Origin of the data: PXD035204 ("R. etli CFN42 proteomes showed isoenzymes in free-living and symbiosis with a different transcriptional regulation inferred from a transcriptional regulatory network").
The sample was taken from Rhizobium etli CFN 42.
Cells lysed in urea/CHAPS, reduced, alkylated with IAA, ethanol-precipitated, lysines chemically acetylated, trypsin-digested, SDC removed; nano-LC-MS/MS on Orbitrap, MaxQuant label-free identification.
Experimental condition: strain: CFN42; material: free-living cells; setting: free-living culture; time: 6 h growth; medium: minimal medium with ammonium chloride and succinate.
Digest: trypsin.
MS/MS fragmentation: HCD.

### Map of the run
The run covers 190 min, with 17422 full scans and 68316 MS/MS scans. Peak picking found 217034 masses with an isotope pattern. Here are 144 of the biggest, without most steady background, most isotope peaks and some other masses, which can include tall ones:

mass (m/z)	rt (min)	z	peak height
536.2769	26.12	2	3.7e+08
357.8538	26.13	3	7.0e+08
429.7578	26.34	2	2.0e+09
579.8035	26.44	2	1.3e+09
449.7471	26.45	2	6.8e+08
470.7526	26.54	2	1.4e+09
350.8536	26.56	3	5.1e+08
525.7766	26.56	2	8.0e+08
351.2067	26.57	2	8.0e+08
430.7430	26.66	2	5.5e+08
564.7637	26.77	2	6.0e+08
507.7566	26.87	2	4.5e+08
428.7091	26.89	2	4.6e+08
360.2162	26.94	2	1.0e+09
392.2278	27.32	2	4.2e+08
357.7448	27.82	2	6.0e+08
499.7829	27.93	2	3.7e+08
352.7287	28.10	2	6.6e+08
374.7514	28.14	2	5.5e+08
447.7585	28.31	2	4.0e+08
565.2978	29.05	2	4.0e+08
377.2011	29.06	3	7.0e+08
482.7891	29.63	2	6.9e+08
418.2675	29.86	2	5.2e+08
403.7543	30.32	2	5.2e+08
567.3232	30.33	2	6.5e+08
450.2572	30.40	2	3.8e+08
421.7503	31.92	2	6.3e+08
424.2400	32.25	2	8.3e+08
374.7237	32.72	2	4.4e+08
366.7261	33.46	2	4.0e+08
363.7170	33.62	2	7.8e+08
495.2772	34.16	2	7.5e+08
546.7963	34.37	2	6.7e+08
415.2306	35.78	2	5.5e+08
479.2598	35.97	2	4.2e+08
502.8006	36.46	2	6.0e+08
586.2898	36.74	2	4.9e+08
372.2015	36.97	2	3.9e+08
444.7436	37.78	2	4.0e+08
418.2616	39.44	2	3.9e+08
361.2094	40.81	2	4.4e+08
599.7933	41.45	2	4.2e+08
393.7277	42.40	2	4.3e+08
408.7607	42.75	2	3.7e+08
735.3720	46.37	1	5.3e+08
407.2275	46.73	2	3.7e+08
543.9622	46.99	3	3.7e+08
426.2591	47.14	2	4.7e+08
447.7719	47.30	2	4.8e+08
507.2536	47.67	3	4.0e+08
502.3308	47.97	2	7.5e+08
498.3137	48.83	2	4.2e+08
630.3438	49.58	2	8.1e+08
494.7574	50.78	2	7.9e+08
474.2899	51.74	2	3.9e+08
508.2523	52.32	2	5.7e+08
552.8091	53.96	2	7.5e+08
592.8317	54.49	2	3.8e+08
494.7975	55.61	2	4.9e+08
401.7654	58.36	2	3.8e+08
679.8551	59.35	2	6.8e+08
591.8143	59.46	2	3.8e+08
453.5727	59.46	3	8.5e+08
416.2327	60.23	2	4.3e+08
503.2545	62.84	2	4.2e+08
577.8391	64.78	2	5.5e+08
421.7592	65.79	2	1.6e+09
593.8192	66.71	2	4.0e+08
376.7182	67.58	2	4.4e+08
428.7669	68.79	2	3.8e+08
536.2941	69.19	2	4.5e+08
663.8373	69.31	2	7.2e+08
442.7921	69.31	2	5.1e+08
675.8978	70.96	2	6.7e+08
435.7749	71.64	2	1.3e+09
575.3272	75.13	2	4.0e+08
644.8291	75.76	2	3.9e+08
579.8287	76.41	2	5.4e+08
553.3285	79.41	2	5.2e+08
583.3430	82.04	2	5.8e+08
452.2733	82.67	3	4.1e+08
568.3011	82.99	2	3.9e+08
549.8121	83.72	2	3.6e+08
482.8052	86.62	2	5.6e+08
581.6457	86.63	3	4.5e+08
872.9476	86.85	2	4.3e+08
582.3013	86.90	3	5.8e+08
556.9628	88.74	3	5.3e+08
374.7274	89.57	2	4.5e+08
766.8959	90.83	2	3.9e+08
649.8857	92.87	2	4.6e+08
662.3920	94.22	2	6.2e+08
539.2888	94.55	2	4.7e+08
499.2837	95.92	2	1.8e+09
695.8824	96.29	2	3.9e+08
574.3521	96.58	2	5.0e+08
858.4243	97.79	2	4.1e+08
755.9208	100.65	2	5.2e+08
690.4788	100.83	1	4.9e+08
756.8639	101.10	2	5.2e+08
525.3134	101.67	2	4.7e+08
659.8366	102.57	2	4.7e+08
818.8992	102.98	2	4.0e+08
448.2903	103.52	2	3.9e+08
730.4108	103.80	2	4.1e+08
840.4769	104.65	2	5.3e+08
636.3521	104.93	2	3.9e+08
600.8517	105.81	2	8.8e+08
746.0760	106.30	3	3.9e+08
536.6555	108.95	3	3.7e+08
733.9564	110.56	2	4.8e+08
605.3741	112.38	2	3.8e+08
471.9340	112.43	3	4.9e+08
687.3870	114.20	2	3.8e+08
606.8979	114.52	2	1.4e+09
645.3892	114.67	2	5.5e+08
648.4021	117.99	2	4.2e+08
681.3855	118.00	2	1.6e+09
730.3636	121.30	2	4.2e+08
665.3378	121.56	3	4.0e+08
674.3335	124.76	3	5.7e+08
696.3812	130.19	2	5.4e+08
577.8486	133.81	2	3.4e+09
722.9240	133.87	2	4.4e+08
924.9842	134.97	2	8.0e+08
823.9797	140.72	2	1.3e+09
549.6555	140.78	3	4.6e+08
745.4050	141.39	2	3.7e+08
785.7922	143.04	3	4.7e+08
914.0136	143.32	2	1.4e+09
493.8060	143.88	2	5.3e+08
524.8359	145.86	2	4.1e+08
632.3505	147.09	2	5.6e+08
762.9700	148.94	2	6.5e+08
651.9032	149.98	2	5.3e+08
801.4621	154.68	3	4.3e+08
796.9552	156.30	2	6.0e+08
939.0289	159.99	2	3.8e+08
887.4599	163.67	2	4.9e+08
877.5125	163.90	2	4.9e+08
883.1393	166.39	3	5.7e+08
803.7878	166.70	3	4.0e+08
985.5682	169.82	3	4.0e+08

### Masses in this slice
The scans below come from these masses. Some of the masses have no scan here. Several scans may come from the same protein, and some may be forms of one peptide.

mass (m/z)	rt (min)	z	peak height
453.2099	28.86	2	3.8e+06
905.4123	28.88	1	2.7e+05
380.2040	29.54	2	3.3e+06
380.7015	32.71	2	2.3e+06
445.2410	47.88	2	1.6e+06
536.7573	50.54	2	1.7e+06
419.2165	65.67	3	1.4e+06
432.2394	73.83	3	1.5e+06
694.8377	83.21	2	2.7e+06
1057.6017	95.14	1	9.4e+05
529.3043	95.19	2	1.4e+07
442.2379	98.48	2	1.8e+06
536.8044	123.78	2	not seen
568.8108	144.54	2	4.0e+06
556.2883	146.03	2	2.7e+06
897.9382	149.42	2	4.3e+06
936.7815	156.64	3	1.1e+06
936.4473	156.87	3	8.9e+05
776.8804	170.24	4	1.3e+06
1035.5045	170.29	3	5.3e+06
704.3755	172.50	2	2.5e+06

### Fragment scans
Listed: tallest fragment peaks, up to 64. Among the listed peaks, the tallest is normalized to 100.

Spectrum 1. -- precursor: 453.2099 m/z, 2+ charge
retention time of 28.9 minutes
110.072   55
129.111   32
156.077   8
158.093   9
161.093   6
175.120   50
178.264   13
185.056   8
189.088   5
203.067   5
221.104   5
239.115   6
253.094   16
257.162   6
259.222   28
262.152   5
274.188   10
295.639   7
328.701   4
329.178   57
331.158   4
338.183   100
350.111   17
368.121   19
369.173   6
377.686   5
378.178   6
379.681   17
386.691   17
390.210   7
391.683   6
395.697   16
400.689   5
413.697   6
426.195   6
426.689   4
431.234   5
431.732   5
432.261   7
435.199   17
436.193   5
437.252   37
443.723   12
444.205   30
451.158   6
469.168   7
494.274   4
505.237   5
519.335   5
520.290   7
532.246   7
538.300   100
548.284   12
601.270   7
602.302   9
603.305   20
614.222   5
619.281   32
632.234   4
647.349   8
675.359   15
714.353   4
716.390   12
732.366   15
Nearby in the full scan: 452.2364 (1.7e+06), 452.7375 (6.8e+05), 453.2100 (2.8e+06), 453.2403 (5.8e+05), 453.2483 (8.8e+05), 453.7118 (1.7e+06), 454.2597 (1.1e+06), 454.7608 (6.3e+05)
Shortlist:
1) DDHTYVR (99%)
Annotated peaks: 338.18 is y5^2; 538.30 is y4; 329.18 is y5-H2O^2; 110.07 is imm(H); 175.12 is y1; 437.25 is y3; 444.21 is precursor-H2O^2; 368.12 is b3; 386.69 is y6-H2O^2; 350.11 is b3-H2O; 253.09 is int DH; 395.70 is y6^2; 675.36 is y5; 274.19 is y2; 158.09 is y1-NH3; 469.17 is b4; 520.29 is y4-H2O; 257.16 is y2-NH3; 451.16 is b4-H2O; 239.12 is int HT; 614.22 is b5-H2O; 221.10 is int HT-H2O; 203.07 is a2; 632.23 is b5

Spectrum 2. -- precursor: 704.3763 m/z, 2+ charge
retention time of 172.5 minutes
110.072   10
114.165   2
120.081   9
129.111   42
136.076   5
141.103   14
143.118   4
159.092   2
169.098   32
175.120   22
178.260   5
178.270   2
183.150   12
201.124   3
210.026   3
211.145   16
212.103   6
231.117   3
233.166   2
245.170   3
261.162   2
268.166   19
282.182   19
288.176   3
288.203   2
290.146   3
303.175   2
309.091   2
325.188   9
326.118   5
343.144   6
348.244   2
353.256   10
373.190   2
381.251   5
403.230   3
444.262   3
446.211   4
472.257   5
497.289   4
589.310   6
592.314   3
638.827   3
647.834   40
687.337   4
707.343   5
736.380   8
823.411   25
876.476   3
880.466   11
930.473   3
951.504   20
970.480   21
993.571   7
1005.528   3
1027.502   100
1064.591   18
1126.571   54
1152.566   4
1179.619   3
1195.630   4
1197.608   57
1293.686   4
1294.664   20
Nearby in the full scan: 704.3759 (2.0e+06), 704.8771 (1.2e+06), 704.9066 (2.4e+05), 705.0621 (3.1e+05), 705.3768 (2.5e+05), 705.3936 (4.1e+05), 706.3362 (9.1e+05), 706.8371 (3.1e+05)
Shortlist:
1) IPAVGFSFWLDR (99%)
Annotated peaks: 1027.50 is y8; 1197.61 is y10; 1126.57 is y9; 647.83 is y11^2; 169.10 is int PA; 823.41 is y6; 175.12 is y1; 970.48 is y7; 1294.66 is y11; 268.17 is int PAV; 282.18 is b3; 211.15 is b2; 141.10 is int PA-CO; 183.15 is a2; 353.26 is a4; 325.19 is int PAVG; 120.08 is imm(F); 736.38 is y5; 589.31 is y4; 381.25 is b4; 472.26 is int PAVGF; 638.83 is y11-H2O^2; 1005.53 is b9; 403.23 is y3; 290.15 is y2; 159.09 is imm(W)

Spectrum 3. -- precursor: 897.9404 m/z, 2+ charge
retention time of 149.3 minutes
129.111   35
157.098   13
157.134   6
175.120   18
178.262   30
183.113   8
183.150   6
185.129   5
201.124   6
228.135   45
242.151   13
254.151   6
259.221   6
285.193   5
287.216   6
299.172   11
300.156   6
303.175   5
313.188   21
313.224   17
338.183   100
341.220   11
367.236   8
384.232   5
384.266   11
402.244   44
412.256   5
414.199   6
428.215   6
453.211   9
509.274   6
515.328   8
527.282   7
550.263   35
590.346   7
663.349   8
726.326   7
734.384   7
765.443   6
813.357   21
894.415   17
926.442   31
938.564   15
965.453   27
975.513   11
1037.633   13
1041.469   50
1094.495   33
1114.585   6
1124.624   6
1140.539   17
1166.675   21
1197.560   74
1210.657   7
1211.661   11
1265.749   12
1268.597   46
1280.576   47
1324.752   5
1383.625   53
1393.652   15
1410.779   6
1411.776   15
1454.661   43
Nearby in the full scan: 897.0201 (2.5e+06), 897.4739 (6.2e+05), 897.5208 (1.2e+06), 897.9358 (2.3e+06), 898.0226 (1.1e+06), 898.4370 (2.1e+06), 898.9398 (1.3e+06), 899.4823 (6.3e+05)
Shortlist:
1) VGALADAGVDLSC[+57.0215]LDYR (99%)
Annotated peaks: 338.18 is y2; 1197.56 is y10; 1383.63 is y12; 1041.47 is y8; 1268.60 is y11; 228.14 is b3; 1454.66 is y13; 926.44 is y7; 813.36 is y6; 313.19 is int GALA; 175.12 is y1; 1140.54 is y9; 313.22 is a4; 157.10 is b2; 242.15 is int GAL; 341.22 is b4; 453.21 is y3; 183.11 is int LS-H2O; 527.28 is b6; 726.33 is y5; 509.27 is b6-H2O; 300.16 is int LAD; 157.13 is int AL-CO; 201.12 is int LS; 185.13 is int AL; 412.26 is b5

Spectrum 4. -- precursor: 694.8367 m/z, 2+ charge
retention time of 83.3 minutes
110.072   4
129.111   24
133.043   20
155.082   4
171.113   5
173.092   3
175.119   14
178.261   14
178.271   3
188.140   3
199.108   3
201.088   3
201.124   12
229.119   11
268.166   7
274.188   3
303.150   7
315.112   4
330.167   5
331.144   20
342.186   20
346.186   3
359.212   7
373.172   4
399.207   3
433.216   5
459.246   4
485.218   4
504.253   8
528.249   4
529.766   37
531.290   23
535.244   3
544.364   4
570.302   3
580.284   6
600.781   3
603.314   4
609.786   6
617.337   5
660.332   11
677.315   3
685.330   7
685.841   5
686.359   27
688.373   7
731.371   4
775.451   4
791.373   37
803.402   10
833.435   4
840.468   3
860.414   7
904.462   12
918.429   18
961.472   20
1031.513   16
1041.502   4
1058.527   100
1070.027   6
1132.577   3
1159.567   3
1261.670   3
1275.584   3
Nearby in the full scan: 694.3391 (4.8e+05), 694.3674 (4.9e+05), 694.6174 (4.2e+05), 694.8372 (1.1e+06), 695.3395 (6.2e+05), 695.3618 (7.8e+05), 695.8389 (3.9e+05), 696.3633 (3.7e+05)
Shortlist:
1) IGC[+57.0215]PGIMEPASTR (99%)
Annotated peaks: 1058.53 is y10; 791.37 is y7; 529.77 is y10^2; 531.29 is y5; 133.04 is imm(C(cam)); 331.14 is b3; 961.47 is y9; 175.12 is y1; 904.46 is y8; 660.33 is y6; 303.15 is a3; 268.17 is int PGI; 609.79 is y11^2; 171.11 is b2; 155.08 is int PG; 485.22 is b5; 315.11 is int GC[+57.0215]P; 1041.50 is y10-NH3; 528.25 is int PGIME; 1275.58 is y12; 399.21 is int PGIM; 600.78 is y11-H2O^2

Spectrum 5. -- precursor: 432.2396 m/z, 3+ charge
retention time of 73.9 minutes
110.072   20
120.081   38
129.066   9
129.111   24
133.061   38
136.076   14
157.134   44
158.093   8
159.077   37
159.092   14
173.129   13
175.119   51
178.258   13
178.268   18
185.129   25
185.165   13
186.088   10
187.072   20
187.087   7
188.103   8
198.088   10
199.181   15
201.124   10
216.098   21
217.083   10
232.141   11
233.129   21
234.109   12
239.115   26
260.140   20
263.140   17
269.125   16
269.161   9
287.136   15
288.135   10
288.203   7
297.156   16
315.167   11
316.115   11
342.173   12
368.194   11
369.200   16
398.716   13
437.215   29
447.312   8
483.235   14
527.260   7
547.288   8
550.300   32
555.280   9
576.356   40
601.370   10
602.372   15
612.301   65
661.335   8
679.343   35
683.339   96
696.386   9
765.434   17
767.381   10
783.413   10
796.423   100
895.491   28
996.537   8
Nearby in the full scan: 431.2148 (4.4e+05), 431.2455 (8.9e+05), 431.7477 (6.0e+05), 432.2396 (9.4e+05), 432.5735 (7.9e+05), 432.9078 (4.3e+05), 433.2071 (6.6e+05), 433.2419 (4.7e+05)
Shortlist:
1) IANTVIAGWHGR (99%)
Annotated peaks: 796.42 is y7; 683.34 is y6; 612.30 is y5; 175.12 is y1; 157.13 is a2; 895.49 is y8; 185.13 is b2; 216.10 is int NT; 110.07 is imm(H); 269.13 is int ANT-H2O; 369.20 is y3; 297.16 is int NTV-H2O; 287.14 is int ANT; 159.09 is imm(W); 398.72 is y7^2; 173.13 is int TV-CO; 342.17 is y6^2; 315.17 is int NTV; 232.14 is y2; 201.12 is int TV; 198.09 is int NT-H2O; 186.09 is int AN; 555.28 is y4; 129.07 is int AG; 188.10 is int NT-CO; 158.09 is y1-NH3; 547.29 is y10-NH3^2; 996.54 is y9
Likely also present: DAELFDR, charge 2, m/z 433.21; its peaks: 187.07 is b2; 316.12 is b3; 437.22 is y3; 550.30 is y4; 679.34 is y5

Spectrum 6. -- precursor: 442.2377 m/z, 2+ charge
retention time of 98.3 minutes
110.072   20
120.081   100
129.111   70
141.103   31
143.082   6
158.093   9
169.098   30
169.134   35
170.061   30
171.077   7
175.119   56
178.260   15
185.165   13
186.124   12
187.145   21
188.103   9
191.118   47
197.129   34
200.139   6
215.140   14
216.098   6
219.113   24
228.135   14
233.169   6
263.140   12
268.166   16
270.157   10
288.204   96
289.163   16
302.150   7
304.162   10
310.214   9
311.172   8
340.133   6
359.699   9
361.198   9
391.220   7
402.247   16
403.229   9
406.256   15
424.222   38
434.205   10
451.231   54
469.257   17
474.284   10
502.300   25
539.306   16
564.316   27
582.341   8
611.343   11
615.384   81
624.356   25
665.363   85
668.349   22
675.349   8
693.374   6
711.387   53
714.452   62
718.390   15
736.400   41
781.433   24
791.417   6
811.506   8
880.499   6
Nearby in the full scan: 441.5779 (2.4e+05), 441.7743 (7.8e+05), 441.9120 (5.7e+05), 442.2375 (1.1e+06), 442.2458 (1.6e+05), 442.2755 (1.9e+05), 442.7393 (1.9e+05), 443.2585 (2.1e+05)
Shortlist:
1) FATLFER (99%)
Annotated peaks: 120.08 is imm(F); 665.36 is y5; 175.12 is y1; 451.23 is y3; 191.12 is a2; 736.40 is y6; 564.32 is y4; 219.11 is b2; 718.39 is y6-H2O; 304.16 is y2; 434.21 is y3-NH3; 158.09 is y1-NH3; 359.70 is y6-H2O^2; 302.15 is b3-H2O
Likely also present: APVLVDLR, charge 2, m/z 441.77; its peaks: 169.10 is b2; 268.17 is b3; 288.20 is y2; 403.23 is y3; 502.30 is y4; 615.38 is y5; 714.45 is y6; 811.51 is y7

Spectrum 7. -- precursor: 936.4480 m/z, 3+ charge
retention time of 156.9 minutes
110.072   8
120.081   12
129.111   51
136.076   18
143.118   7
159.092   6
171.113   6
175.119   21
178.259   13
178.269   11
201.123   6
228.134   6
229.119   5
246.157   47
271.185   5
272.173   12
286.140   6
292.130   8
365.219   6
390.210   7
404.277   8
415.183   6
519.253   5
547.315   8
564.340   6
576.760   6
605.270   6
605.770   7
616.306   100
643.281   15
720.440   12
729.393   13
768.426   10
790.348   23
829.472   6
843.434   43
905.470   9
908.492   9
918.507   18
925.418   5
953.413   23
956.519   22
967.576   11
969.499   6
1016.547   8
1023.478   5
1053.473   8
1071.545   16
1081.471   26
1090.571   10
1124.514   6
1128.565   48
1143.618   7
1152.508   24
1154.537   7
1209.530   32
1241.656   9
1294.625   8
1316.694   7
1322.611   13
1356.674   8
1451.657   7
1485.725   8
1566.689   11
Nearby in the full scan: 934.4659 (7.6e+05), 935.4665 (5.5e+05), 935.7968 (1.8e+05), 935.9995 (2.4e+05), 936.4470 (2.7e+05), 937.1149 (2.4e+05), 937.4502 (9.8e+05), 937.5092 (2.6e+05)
Shortlist:
1) RDGANEFYQAGIEDLGDINIPSADAR (99%)
Annotated peaks: 616.31 is y6; 1128.57 is y11; 246.16 is y2; 843.43 is y8; 1209.53 is b11; 1081.47 is b9; 1152.51 is b10; 790.35 is b7; 953.41 is b8; 956.52 is y9; 175.12 is y1; 136.08 is imm(Y); 1071.55 is y10; 643.28 is b6; 1322.61 is b12; 729.39 is y7; 120.08 is imm(F); 1566.69 is b14; 1241.66 is y12; 1356.67 is y13; 1485.73 is y14; 292.13 is int YQ; 1294.63 is a12; 1053.47 is a9; 1451.66 is b13; 143.12 is int GI-CO; 605.77 is b11^2 isotope; 228.13 is int IN; 1124.51 is a10; 286.14 is int DLG; 201.12 is int DL-CO; 605.27 is b11^2; 171.11 is int GI; 415.18 is int GIED; 576.76 is b10^2; 519.25 is y5; 925.42 is a8; 229.12 is int DL

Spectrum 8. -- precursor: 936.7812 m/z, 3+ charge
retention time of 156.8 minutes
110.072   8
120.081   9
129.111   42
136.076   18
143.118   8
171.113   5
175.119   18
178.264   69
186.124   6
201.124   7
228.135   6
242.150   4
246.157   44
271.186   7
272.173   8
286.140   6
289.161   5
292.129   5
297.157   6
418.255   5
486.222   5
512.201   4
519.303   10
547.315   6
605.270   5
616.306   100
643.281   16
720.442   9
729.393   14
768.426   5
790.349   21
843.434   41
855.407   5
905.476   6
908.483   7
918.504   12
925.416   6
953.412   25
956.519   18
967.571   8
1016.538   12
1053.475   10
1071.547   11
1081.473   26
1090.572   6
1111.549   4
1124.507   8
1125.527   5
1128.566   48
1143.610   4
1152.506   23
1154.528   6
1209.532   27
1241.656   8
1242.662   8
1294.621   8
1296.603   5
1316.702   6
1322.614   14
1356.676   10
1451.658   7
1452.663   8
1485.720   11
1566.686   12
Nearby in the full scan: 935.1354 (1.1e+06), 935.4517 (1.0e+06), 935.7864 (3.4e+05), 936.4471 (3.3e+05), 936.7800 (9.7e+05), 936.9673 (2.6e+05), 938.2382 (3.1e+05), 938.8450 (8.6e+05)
Shortlist:
1) RDGANEFYQAGIEDLGDINIPSADAR selected as M+1 (99%)
Annotated peaks: 616.31 is y6; 1128.57 is y11; 246.16 is y2; 843.43 is y8; 1209.53 is b11; 1081.47 is b9; 953.41 is b8; 1152.51 is b10; 790.35 is b7; 136.08 is imm(Y); 956.52 is y9; 175.12 is y1; 643.28 is b6; 729.39 is y7; 1322.61 is b12; 1566.69 is b14; 1071.55 is y10; 1485.72 is y14; 1053.48 is a9; 1356.68 is y13; 120.08 is imm(F); 143.12 is int GI-CO; 1294.62 is a12; 1242.66 is y12 isotope; 1241.66 is y12; 1452.66 is b13 isotope; 1451.66 is b13; 925.42 is a8; 286.14 is int DLG; 228.14 is int IN; 171.11 is int GI; 292.13 is int YQ; 605.27 is b11^2; 1111.55 is y11-NH3; 242.15 is int AGI

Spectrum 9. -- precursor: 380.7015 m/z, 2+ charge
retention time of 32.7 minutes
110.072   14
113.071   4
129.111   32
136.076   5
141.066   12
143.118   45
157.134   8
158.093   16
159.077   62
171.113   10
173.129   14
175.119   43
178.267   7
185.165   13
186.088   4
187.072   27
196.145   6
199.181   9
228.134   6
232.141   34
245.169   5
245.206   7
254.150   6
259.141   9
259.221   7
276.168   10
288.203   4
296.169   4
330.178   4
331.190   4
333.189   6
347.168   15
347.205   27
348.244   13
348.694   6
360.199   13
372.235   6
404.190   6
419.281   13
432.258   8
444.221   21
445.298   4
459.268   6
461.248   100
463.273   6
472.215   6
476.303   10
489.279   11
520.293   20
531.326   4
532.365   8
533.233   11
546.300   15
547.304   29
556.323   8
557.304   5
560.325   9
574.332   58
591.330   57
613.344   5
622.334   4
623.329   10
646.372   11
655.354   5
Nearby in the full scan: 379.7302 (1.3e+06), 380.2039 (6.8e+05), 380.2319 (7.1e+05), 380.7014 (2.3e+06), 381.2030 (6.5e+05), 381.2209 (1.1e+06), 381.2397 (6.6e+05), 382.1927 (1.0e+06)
Shortlist:
1) DALSAAGR (35%)
2) DAANLTR (10%)
More than one peptide fits the precursor and some of the fragments.
Annotated peaks for the leading candidate: 461.25 is y5; 159.08 is a2; 574.33 is y6; 175.12 is y1; 232.14 is y2; 187.07 is b2; 444.22 is y5-NH3; 158.09 is y1-NH3; 556.32 is y6-H2O; 557.30 is y6-NH3

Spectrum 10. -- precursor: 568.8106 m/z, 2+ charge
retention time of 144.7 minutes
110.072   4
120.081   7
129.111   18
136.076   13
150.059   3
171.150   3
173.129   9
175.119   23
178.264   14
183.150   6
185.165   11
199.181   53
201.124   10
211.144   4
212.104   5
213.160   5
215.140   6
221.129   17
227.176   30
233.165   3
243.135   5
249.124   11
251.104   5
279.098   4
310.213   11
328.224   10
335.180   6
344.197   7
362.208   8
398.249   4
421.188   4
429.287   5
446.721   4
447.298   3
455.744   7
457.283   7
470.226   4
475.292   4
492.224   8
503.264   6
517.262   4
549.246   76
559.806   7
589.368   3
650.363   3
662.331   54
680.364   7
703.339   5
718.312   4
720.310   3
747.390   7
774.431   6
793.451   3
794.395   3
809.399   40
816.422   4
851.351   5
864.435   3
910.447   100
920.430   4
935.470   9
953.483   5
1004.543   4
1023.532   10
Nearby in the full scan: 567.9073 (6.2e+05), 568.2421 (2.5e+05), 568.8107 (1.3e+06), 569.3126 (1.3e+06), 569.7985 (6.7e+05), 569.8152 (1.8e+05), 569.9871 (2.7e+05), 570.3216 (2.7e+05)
Shortlist:
1) LLTFLGAMDR (99%)
Annotated peaks: 910.45 is y8; 549.25 is y5; 662.33 is y6; 199.18 is a2; 809.40 is y7; 227.18 is b2; 175.12 is y1; 221.13 is int TF-CO; 249.12 is int TF; 310.21 is b3-H2O; 328.22 is b3; 1023.53 is y9; 492.22 is y4; 362.21 is int LTF; 120.08 is imm(F); 559.81 is precursor-H2O^2; 344.20 is int LTF-H2O; 457.28 is b4-H2O; 215.14 is int LT; 503.26 is y9-H2O^2; 446.72 is y8-H2O^2; 421.19 is y3; 475.29 is b4; 447.30 is a4

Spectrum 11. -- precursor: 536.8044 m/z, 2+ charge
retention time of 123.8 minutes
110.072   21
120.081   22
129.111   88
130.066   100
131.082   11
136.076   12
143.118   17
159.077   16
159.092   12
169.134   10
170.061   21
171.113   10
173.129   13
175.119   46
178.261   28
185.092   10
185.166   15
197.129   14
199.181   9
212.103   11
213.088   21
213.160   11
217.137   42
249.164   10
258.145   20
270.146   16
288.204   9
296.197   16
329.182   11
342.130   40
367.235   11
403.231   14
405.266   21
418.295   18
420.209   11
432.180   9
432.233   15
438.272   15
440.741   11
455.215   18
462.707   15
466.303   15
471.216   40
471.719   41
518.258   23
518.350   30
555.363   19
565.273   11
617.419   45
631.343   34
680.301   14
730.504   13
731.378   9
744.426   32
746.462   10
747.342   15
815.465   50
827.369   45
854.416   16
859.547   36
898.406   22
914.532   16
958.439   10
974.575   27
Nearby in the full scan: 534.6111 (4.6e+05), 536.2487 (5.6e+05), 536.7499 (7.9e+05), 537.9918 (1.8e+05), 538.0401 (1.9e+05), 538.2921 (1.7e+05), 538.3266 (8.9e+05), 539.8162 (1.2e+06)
Shortlist:
1) SAVALLDLDR (99%)
Annotated peaks: 815.47 is y7; 175.12 is y1; 631.34 is y5; 744.43 is y6; 518.26 is y4; 258.15 is b3; 159.08 is b2; 914.53 is y8; 403.23 is y3; 329.18 is b4; 131.08 is a2

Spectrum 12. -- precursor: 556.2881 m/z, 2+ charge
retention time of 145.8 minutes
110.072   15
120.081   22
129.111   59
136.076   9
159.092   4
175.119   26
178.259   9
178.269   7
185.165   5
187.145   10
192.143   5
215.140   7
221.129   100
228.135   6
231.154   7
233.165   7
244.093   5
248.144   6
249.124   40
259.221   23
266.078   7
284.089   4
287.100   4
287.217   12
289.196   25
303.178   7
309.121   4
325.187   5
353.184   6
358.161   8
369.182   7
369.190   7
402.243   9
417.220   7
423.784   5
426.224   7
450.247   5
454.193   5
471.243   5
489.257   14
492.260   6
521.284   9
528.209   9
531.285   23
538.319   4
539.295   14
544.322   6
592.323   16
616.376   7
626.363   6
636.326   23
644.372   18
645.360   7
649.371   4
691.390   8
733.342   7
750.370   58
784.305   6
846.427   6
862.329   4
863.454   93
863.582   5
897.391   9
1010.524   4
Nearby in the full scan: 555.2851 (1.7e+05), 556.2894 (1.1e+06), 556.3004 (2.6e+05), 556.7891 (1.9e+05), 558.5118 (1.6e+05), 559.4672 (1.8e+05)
Shortlist:
1) TFLNFWQR (99%)
Annotated peaks: 221.13 is a2; 863.45 is y6; 750.37 is y5; 249.12 is b2; 175.12 is y1; 636.33 is y4; 120.08 is imm(F); 489.26 is y3; 303.18 is y2; 733.34 is y5-NH3; 228.14 is int LN; 846.43 is y6-NH3; 159.09 is imm(W); 1010.52 is y7

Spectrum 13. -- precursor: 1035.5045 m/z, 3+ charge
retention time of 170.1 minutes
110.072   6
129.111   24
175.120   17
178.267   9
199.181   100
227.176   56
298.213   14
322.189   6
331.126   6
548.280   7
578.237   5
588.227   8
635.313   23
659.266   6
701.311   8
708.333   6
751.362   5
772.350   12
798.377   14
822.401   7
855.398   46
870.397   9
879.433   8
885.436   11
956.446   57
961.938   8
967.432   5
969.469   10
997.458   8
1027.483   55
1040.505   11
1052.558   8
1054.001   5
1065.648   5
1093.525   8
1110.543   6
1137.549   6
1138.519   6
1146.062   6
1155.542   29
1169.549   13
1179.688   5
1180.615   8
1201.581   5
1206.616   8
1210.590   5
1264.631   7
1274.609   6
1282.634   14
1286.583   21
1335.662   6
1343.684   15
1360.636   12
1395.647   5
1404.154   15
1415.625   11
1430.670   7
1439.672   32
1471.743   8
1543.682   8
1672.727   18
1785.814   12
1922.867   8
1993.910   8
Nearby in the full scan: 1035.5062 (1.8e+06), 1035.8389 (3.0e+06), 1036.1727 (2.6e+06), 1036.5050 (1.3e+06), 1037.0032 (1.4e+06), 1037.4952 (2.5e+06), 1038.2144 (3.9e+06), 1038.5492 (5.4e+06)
Shortlist:
1) LIASGDEQALIAHIEQEMQATGYSTNASR (99%)
Annotated peaks: 199.18 is a2; 956.45 is y9; 227.18 is b2; 1027.48 is y10; 855.40 is y8; 1439.67 is y27^2; 1155.54 is y11; 635.31 is y6; 1286.58 is y12; 1672.73 is y15; 175.12 is y1; 1404.15 is y26^2; 798.38 is y7; 298.21 is b3; 772.35 is y14^2; 1785.81 is y16; 1360.64 is y25^2; 1415.63 is y13; 885.44 is b9; 997.46 is y18^2; 961.94 is y17^2; 1543.68 is y14; 1993.91 is y18; 1922.87 is y17; 548.28 is y5; 1430.67 is y27-H2O^2; 1274.61 is y23^2; 1138.52 is y11-NH3; 110.07 is imm(H); 331.13 is int ASGD; 322.19 is int IAH; 1146.06 is y21^2; 1110.54 is y20^2; 1054.00 is y19^2; 1395.65 is y26-NH3^2; 1201.58 is y22-NH3^2

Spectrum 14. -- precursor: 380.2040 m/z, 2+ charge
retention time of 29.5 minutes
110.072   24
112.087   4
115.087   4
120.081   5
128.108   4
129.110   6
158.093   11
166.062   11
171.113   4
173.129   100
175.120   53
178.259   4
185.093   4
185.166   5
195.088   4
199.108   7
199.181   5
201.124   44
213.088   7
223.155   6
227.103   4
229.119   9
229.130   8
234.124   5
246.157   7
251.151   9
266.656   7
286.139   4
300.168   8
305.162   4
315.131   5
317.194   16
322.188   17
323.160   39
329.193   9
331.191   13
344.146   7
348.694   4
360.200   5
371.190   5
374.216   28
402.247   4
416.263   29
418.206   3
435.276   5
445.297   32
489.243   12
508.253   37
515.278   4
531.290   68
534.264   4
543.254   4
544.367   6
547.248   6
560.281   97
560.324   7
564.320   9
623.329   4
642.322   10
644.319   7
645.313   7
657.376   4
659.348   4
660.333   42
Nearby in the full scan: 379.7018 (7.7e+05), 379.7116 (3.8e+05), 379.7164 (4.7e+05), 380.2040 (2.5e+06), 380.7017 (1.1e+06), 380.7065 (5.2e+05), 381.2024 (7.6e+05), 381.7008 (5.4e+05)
Shortlist:
1) VEDVAAR (99%)
Annotated peaks: 531.29 is y5; 175.12 is y1; 201.12 is a2; 660.33 is y6; 416.26 is y4; 317.19 is y3; 158.09 is y1-NH3; 642.32 is y6-H2O; 229.12 is b2; 229.13 is y2-NH3; 300.17 is y3-NH3; 246.16 is y2; 344.15 is b3; 112.09 is imm(R-NH3); 286.14 is int DVA

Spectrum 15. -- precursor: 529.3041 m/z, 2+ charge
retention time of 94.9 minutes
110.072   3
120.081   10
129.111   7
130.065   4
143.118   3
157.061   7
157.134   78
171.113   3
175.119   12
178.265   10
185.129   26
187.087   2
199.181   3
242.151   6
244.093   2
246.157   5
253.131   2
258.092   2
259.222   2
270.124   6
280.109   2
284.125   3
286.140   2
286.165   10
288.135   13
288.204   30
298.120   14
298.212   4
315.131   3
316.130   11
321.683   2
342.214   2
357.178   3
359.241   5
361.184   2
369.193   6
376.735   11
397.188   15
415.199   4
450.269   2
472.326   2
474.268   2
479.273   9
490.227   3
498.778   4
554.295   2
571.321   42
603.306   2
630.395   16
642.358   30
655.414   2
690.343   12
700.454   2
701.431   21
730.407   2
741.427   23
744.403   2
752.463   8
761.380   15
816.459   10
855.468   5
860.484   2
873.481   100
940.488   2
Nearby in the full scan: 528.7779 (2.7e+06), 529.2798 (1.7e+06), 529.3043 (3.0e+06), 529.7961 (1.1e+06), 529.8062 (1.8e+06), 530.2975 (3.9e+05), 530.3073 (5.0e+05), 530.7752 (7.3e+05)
Shortlist:
1) AIGDATGILAR (99%)
Annotated peaks: 873.48 is y9; 157.13 is a2; 185.13 is b2; 701.43 is y7; 630.40 is y6; 175.12 is y1; 816.46 is y8; 242.15 is b3; 359.24 is y3; 246.16 is y2; 855.47 is y9-H2O; 298.21 is int ILA; 357.18 is b4; 171.11 is int IG; 143.12 is int IG-CO; 472.33 is y4; 244.09 is int GDA; 286.14 is int IGD; 342.21 is y3-NH3
Likely also present: EWVAPADIR, charge 2, m/z 528.78; its peaks: 288.20 is y2; 316.13 is b2; 415.20 is b3; 474.27 is y4; 571.32 is y5; 642.36 is y6; 741.43 is y7

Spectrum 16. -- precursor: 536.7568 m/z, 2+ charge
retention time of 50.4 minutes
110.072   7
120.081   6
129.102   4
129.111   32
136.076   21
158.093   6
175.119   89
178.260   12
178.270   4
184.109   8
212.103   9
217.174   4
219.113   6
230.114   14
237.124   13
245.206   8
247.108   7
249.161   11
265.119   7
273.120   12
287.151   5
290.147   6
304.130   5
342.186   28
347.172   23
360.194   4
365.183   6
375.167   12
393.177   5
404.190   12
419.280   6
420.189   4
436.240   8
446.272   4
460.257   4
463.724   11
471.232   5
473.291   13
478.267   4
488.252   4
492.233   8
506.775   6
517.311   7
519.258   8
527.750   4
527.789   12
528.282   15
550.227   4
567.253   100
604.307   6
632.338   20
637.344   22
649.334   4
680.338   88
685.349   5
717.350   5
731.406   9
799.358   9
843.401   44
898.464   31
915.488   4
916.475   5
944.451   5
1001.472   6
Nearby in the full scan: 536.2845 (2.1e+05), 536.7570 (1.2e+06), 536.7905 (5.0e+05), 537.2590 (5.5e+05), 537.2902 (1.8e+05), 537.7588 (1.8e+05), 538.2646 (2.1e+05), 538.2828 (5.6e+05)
Shortlist:
1) AGTYIYNDR (99%)
Annotated peaks: 567.25 is y4; 175.12 is y1; 680.34 is y5; 843.40 is y6; 136.08 is imm(Y); 230.11 is b3; 237.12 is int TY-CO; 404.19 is y3; 273.12 is y2-NH3; 375.17 is b4-H2O; 463.72 is y7-H2O^2; 212.10 is b3-H2O; 492.23 is y8-H2O^2; 247.11 is int TY-H2O; 265.12 is int TY; 1001.47 is y8; 290.15 is y2; 365.18 is a4; 158.09 is y1-NH3; 944.45 is y7; 393.18 is b4; 488.25 is b5-H2O; 550.23 is y4-NH3; 527.75 is precursor-H2O^2

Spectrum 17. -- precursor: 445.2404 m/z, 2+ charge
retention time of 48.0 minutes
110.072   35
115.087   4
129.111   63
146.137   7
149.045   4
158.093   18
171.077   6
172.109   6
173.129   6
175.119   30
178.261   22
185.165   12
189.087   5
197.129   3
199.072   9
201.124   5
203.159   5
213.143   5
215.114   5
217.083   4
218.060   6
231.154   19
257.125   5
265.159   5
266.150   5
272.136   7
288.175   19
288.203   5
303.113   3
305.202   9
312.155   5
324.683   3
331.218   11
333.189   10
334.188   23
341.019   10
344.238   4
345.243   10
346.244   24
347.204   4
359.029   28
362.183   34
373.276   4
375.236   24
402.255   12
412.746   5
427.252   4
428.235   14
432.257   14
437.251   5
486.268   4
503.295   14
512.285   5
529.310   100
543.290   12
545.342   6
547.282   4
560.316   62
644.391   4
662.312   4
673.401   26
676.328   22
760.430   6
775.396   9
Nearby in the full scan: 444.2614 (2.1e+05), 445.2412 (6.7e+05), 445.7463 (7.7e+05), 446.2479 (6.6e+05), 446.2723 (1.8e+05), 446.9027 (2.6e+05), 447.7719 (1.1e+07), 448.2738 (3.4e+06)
Shortlist:
1) ESLGQSLR (99%)
Annotated peaks: 560.32 is y5; 175.12 is y1; 673.40 is y6; 375.24 is y3; 158.09 is y1-NH3; 503.30 is y4; 543.29 is y5-NH3; 199.07 is b2-H2O; 760.43 is y7; 288.20 is y2; 189.09 is a2; 312.16 is b3-H2O; 217.08 is b2; 486.27 is y4-NH3

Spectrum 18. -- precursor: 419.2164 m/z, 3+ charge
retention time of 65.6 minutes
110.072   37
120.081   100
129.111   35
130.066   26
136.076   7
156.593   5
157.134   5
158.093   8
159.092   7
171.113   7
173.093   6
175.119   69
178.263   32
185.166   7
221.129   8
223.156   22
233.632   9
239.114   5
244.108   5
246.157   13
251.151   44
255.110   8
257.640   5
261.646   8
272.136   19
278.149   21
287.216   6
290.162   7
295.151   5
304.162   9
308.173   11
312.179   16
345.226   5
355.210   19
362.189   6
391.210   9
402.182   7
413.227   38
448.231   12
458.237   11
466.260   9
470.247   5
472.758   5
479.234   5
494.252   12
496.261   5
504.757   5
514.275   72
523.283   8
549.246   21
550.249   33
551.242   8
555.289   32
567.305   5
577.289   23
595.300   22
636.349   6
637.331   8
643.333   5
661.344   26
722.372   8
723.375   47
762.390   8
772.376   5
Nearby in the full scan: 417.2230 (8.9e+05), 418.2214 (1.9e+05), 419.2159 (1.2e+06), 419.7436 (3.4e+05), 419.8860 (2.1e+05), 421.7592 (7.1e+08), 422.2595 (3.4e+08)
Shortlist:
1) HLGWTFTTHR (99%)
Annotated peaks: 120.08 is imm(F); 514.28 is y4; 175.12 is y1; 251.15 is b2; 413.23 is y3; 110.07 is imm(H); 661.34 is y5; 577.29 is b5-H2O; 223.16 is a2; 595.30 is b5; 312.18 is y2; 494.25 is b4; 308.17 is b3; 466.26 is a4; 158.09 is y1-NH3; 762.39 is y6; 290.16 is b3-H2O; 171.11 is int LG; 159.09 is imm(W); 295.15 is y2-NH3; 567.31 is a5; 257.64 is y4^2; 496.26 is y4-H2O; 244.11 is int GW; 643.33 is y5-H2O; 156.59 is y2^2; 239.11 is int TH

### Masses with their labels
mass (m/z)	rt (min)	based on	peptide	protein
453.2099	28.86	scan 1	DDHTYVR	Hypothetical conserved protein (Q2K5R6)
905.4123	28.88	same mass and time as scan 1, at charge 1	DDHTYVR	Hypothetical conserved protein (Q2K5R6)
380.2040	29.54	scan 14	VEDVAAR	Amino acid processing protein (Q2K122)
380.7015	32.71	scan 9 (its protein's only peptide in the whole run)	DALSAAGR (only a guess)	NAD(P)-dependent dehydrogenase (Short-subunit alcohol dehydrogenase family) (A0A7W6VDK9), if the peptide is right (rests on one peptide)
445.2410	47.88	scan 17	ESLGQSLR	Hypothetical conserved protein (Q2K5R6)
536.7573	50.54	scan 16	AGTYIYNDR	Amino acid processing protein (Q2K122)
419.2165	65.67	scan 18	HLGWTFTTHR	Hypothetical conserved protein (Q2K5R6)
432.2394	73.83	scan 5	IANTVIAGWHGR	Hypothetical conserved protein (Q2K5R6)
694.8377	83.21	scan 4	IGC[+57.0215]PGIMEPASTR	Hypothetical conserved protein (Q2K5R6)
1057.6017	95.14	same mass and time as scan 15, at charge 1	AIGDATGILAR	hisZ
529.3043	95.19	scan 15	AIGDATGILAR	hisZ
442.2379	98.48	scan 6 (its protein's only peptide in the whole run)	FATLFER	Probable transcriptional regulator protein, MarR family (Q2K313) (rests on one peptide)
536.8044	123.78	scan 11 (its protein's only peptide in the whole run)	SAVALLDLDR	Kinase/esterase protein (Q2K1G3) (rests on one peptide)
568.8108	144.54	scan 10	LLTFLGAMDR	hisZ
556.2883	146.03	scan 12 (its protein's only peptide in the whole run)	TFLNFWQR	Enoyl-CoA hydratase protein (Q2K5T5) (rests on one peptide)
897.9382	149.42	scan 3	VGALADAGVDLSC[+57.0215]LDYR	hisZ
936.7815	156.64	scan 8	RDGANEFYQAGIEDLGDINIPSADAR selected as M+1	hisZ
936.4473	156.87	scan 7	RDGANEFYQAGIEDLGDINIPSADAR	hisZ
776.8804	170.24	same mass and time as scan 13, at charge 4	LIASGDEQALIAHIEQEMQATGYSTNASR	hisZ
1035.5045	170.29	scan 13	LIASGDEQALIAHIEQEMQATGYSTNASR	hisZ
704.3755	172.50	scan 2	IPAVGFSFWLDR	hisZ

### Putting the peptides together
- Scans 1, 4, 5, 17 and 18: 5 peptides of Hypothetical conserved protein (RHE_CH03053, Q2K5R6). These scans cover residues 11-22, 54-60, 113-125 and 234-251 of its 280 residues.
- Scans 2, 3, 7, 8, 10, 13 and 15: 6 peptides of ATP phosphoribosyltransferase regulatory subunit (hisZ, Q2KC03). These scans cover residues 95-131, 198-226, 293-309 and 344-365 of its 373 residues.
- Scans 14 and 16: 2 peptides of Amino acid processing protein (RHE_PE00381, Q2K122). These scans cover residues 234-242 and 356-362 of its 366 residues.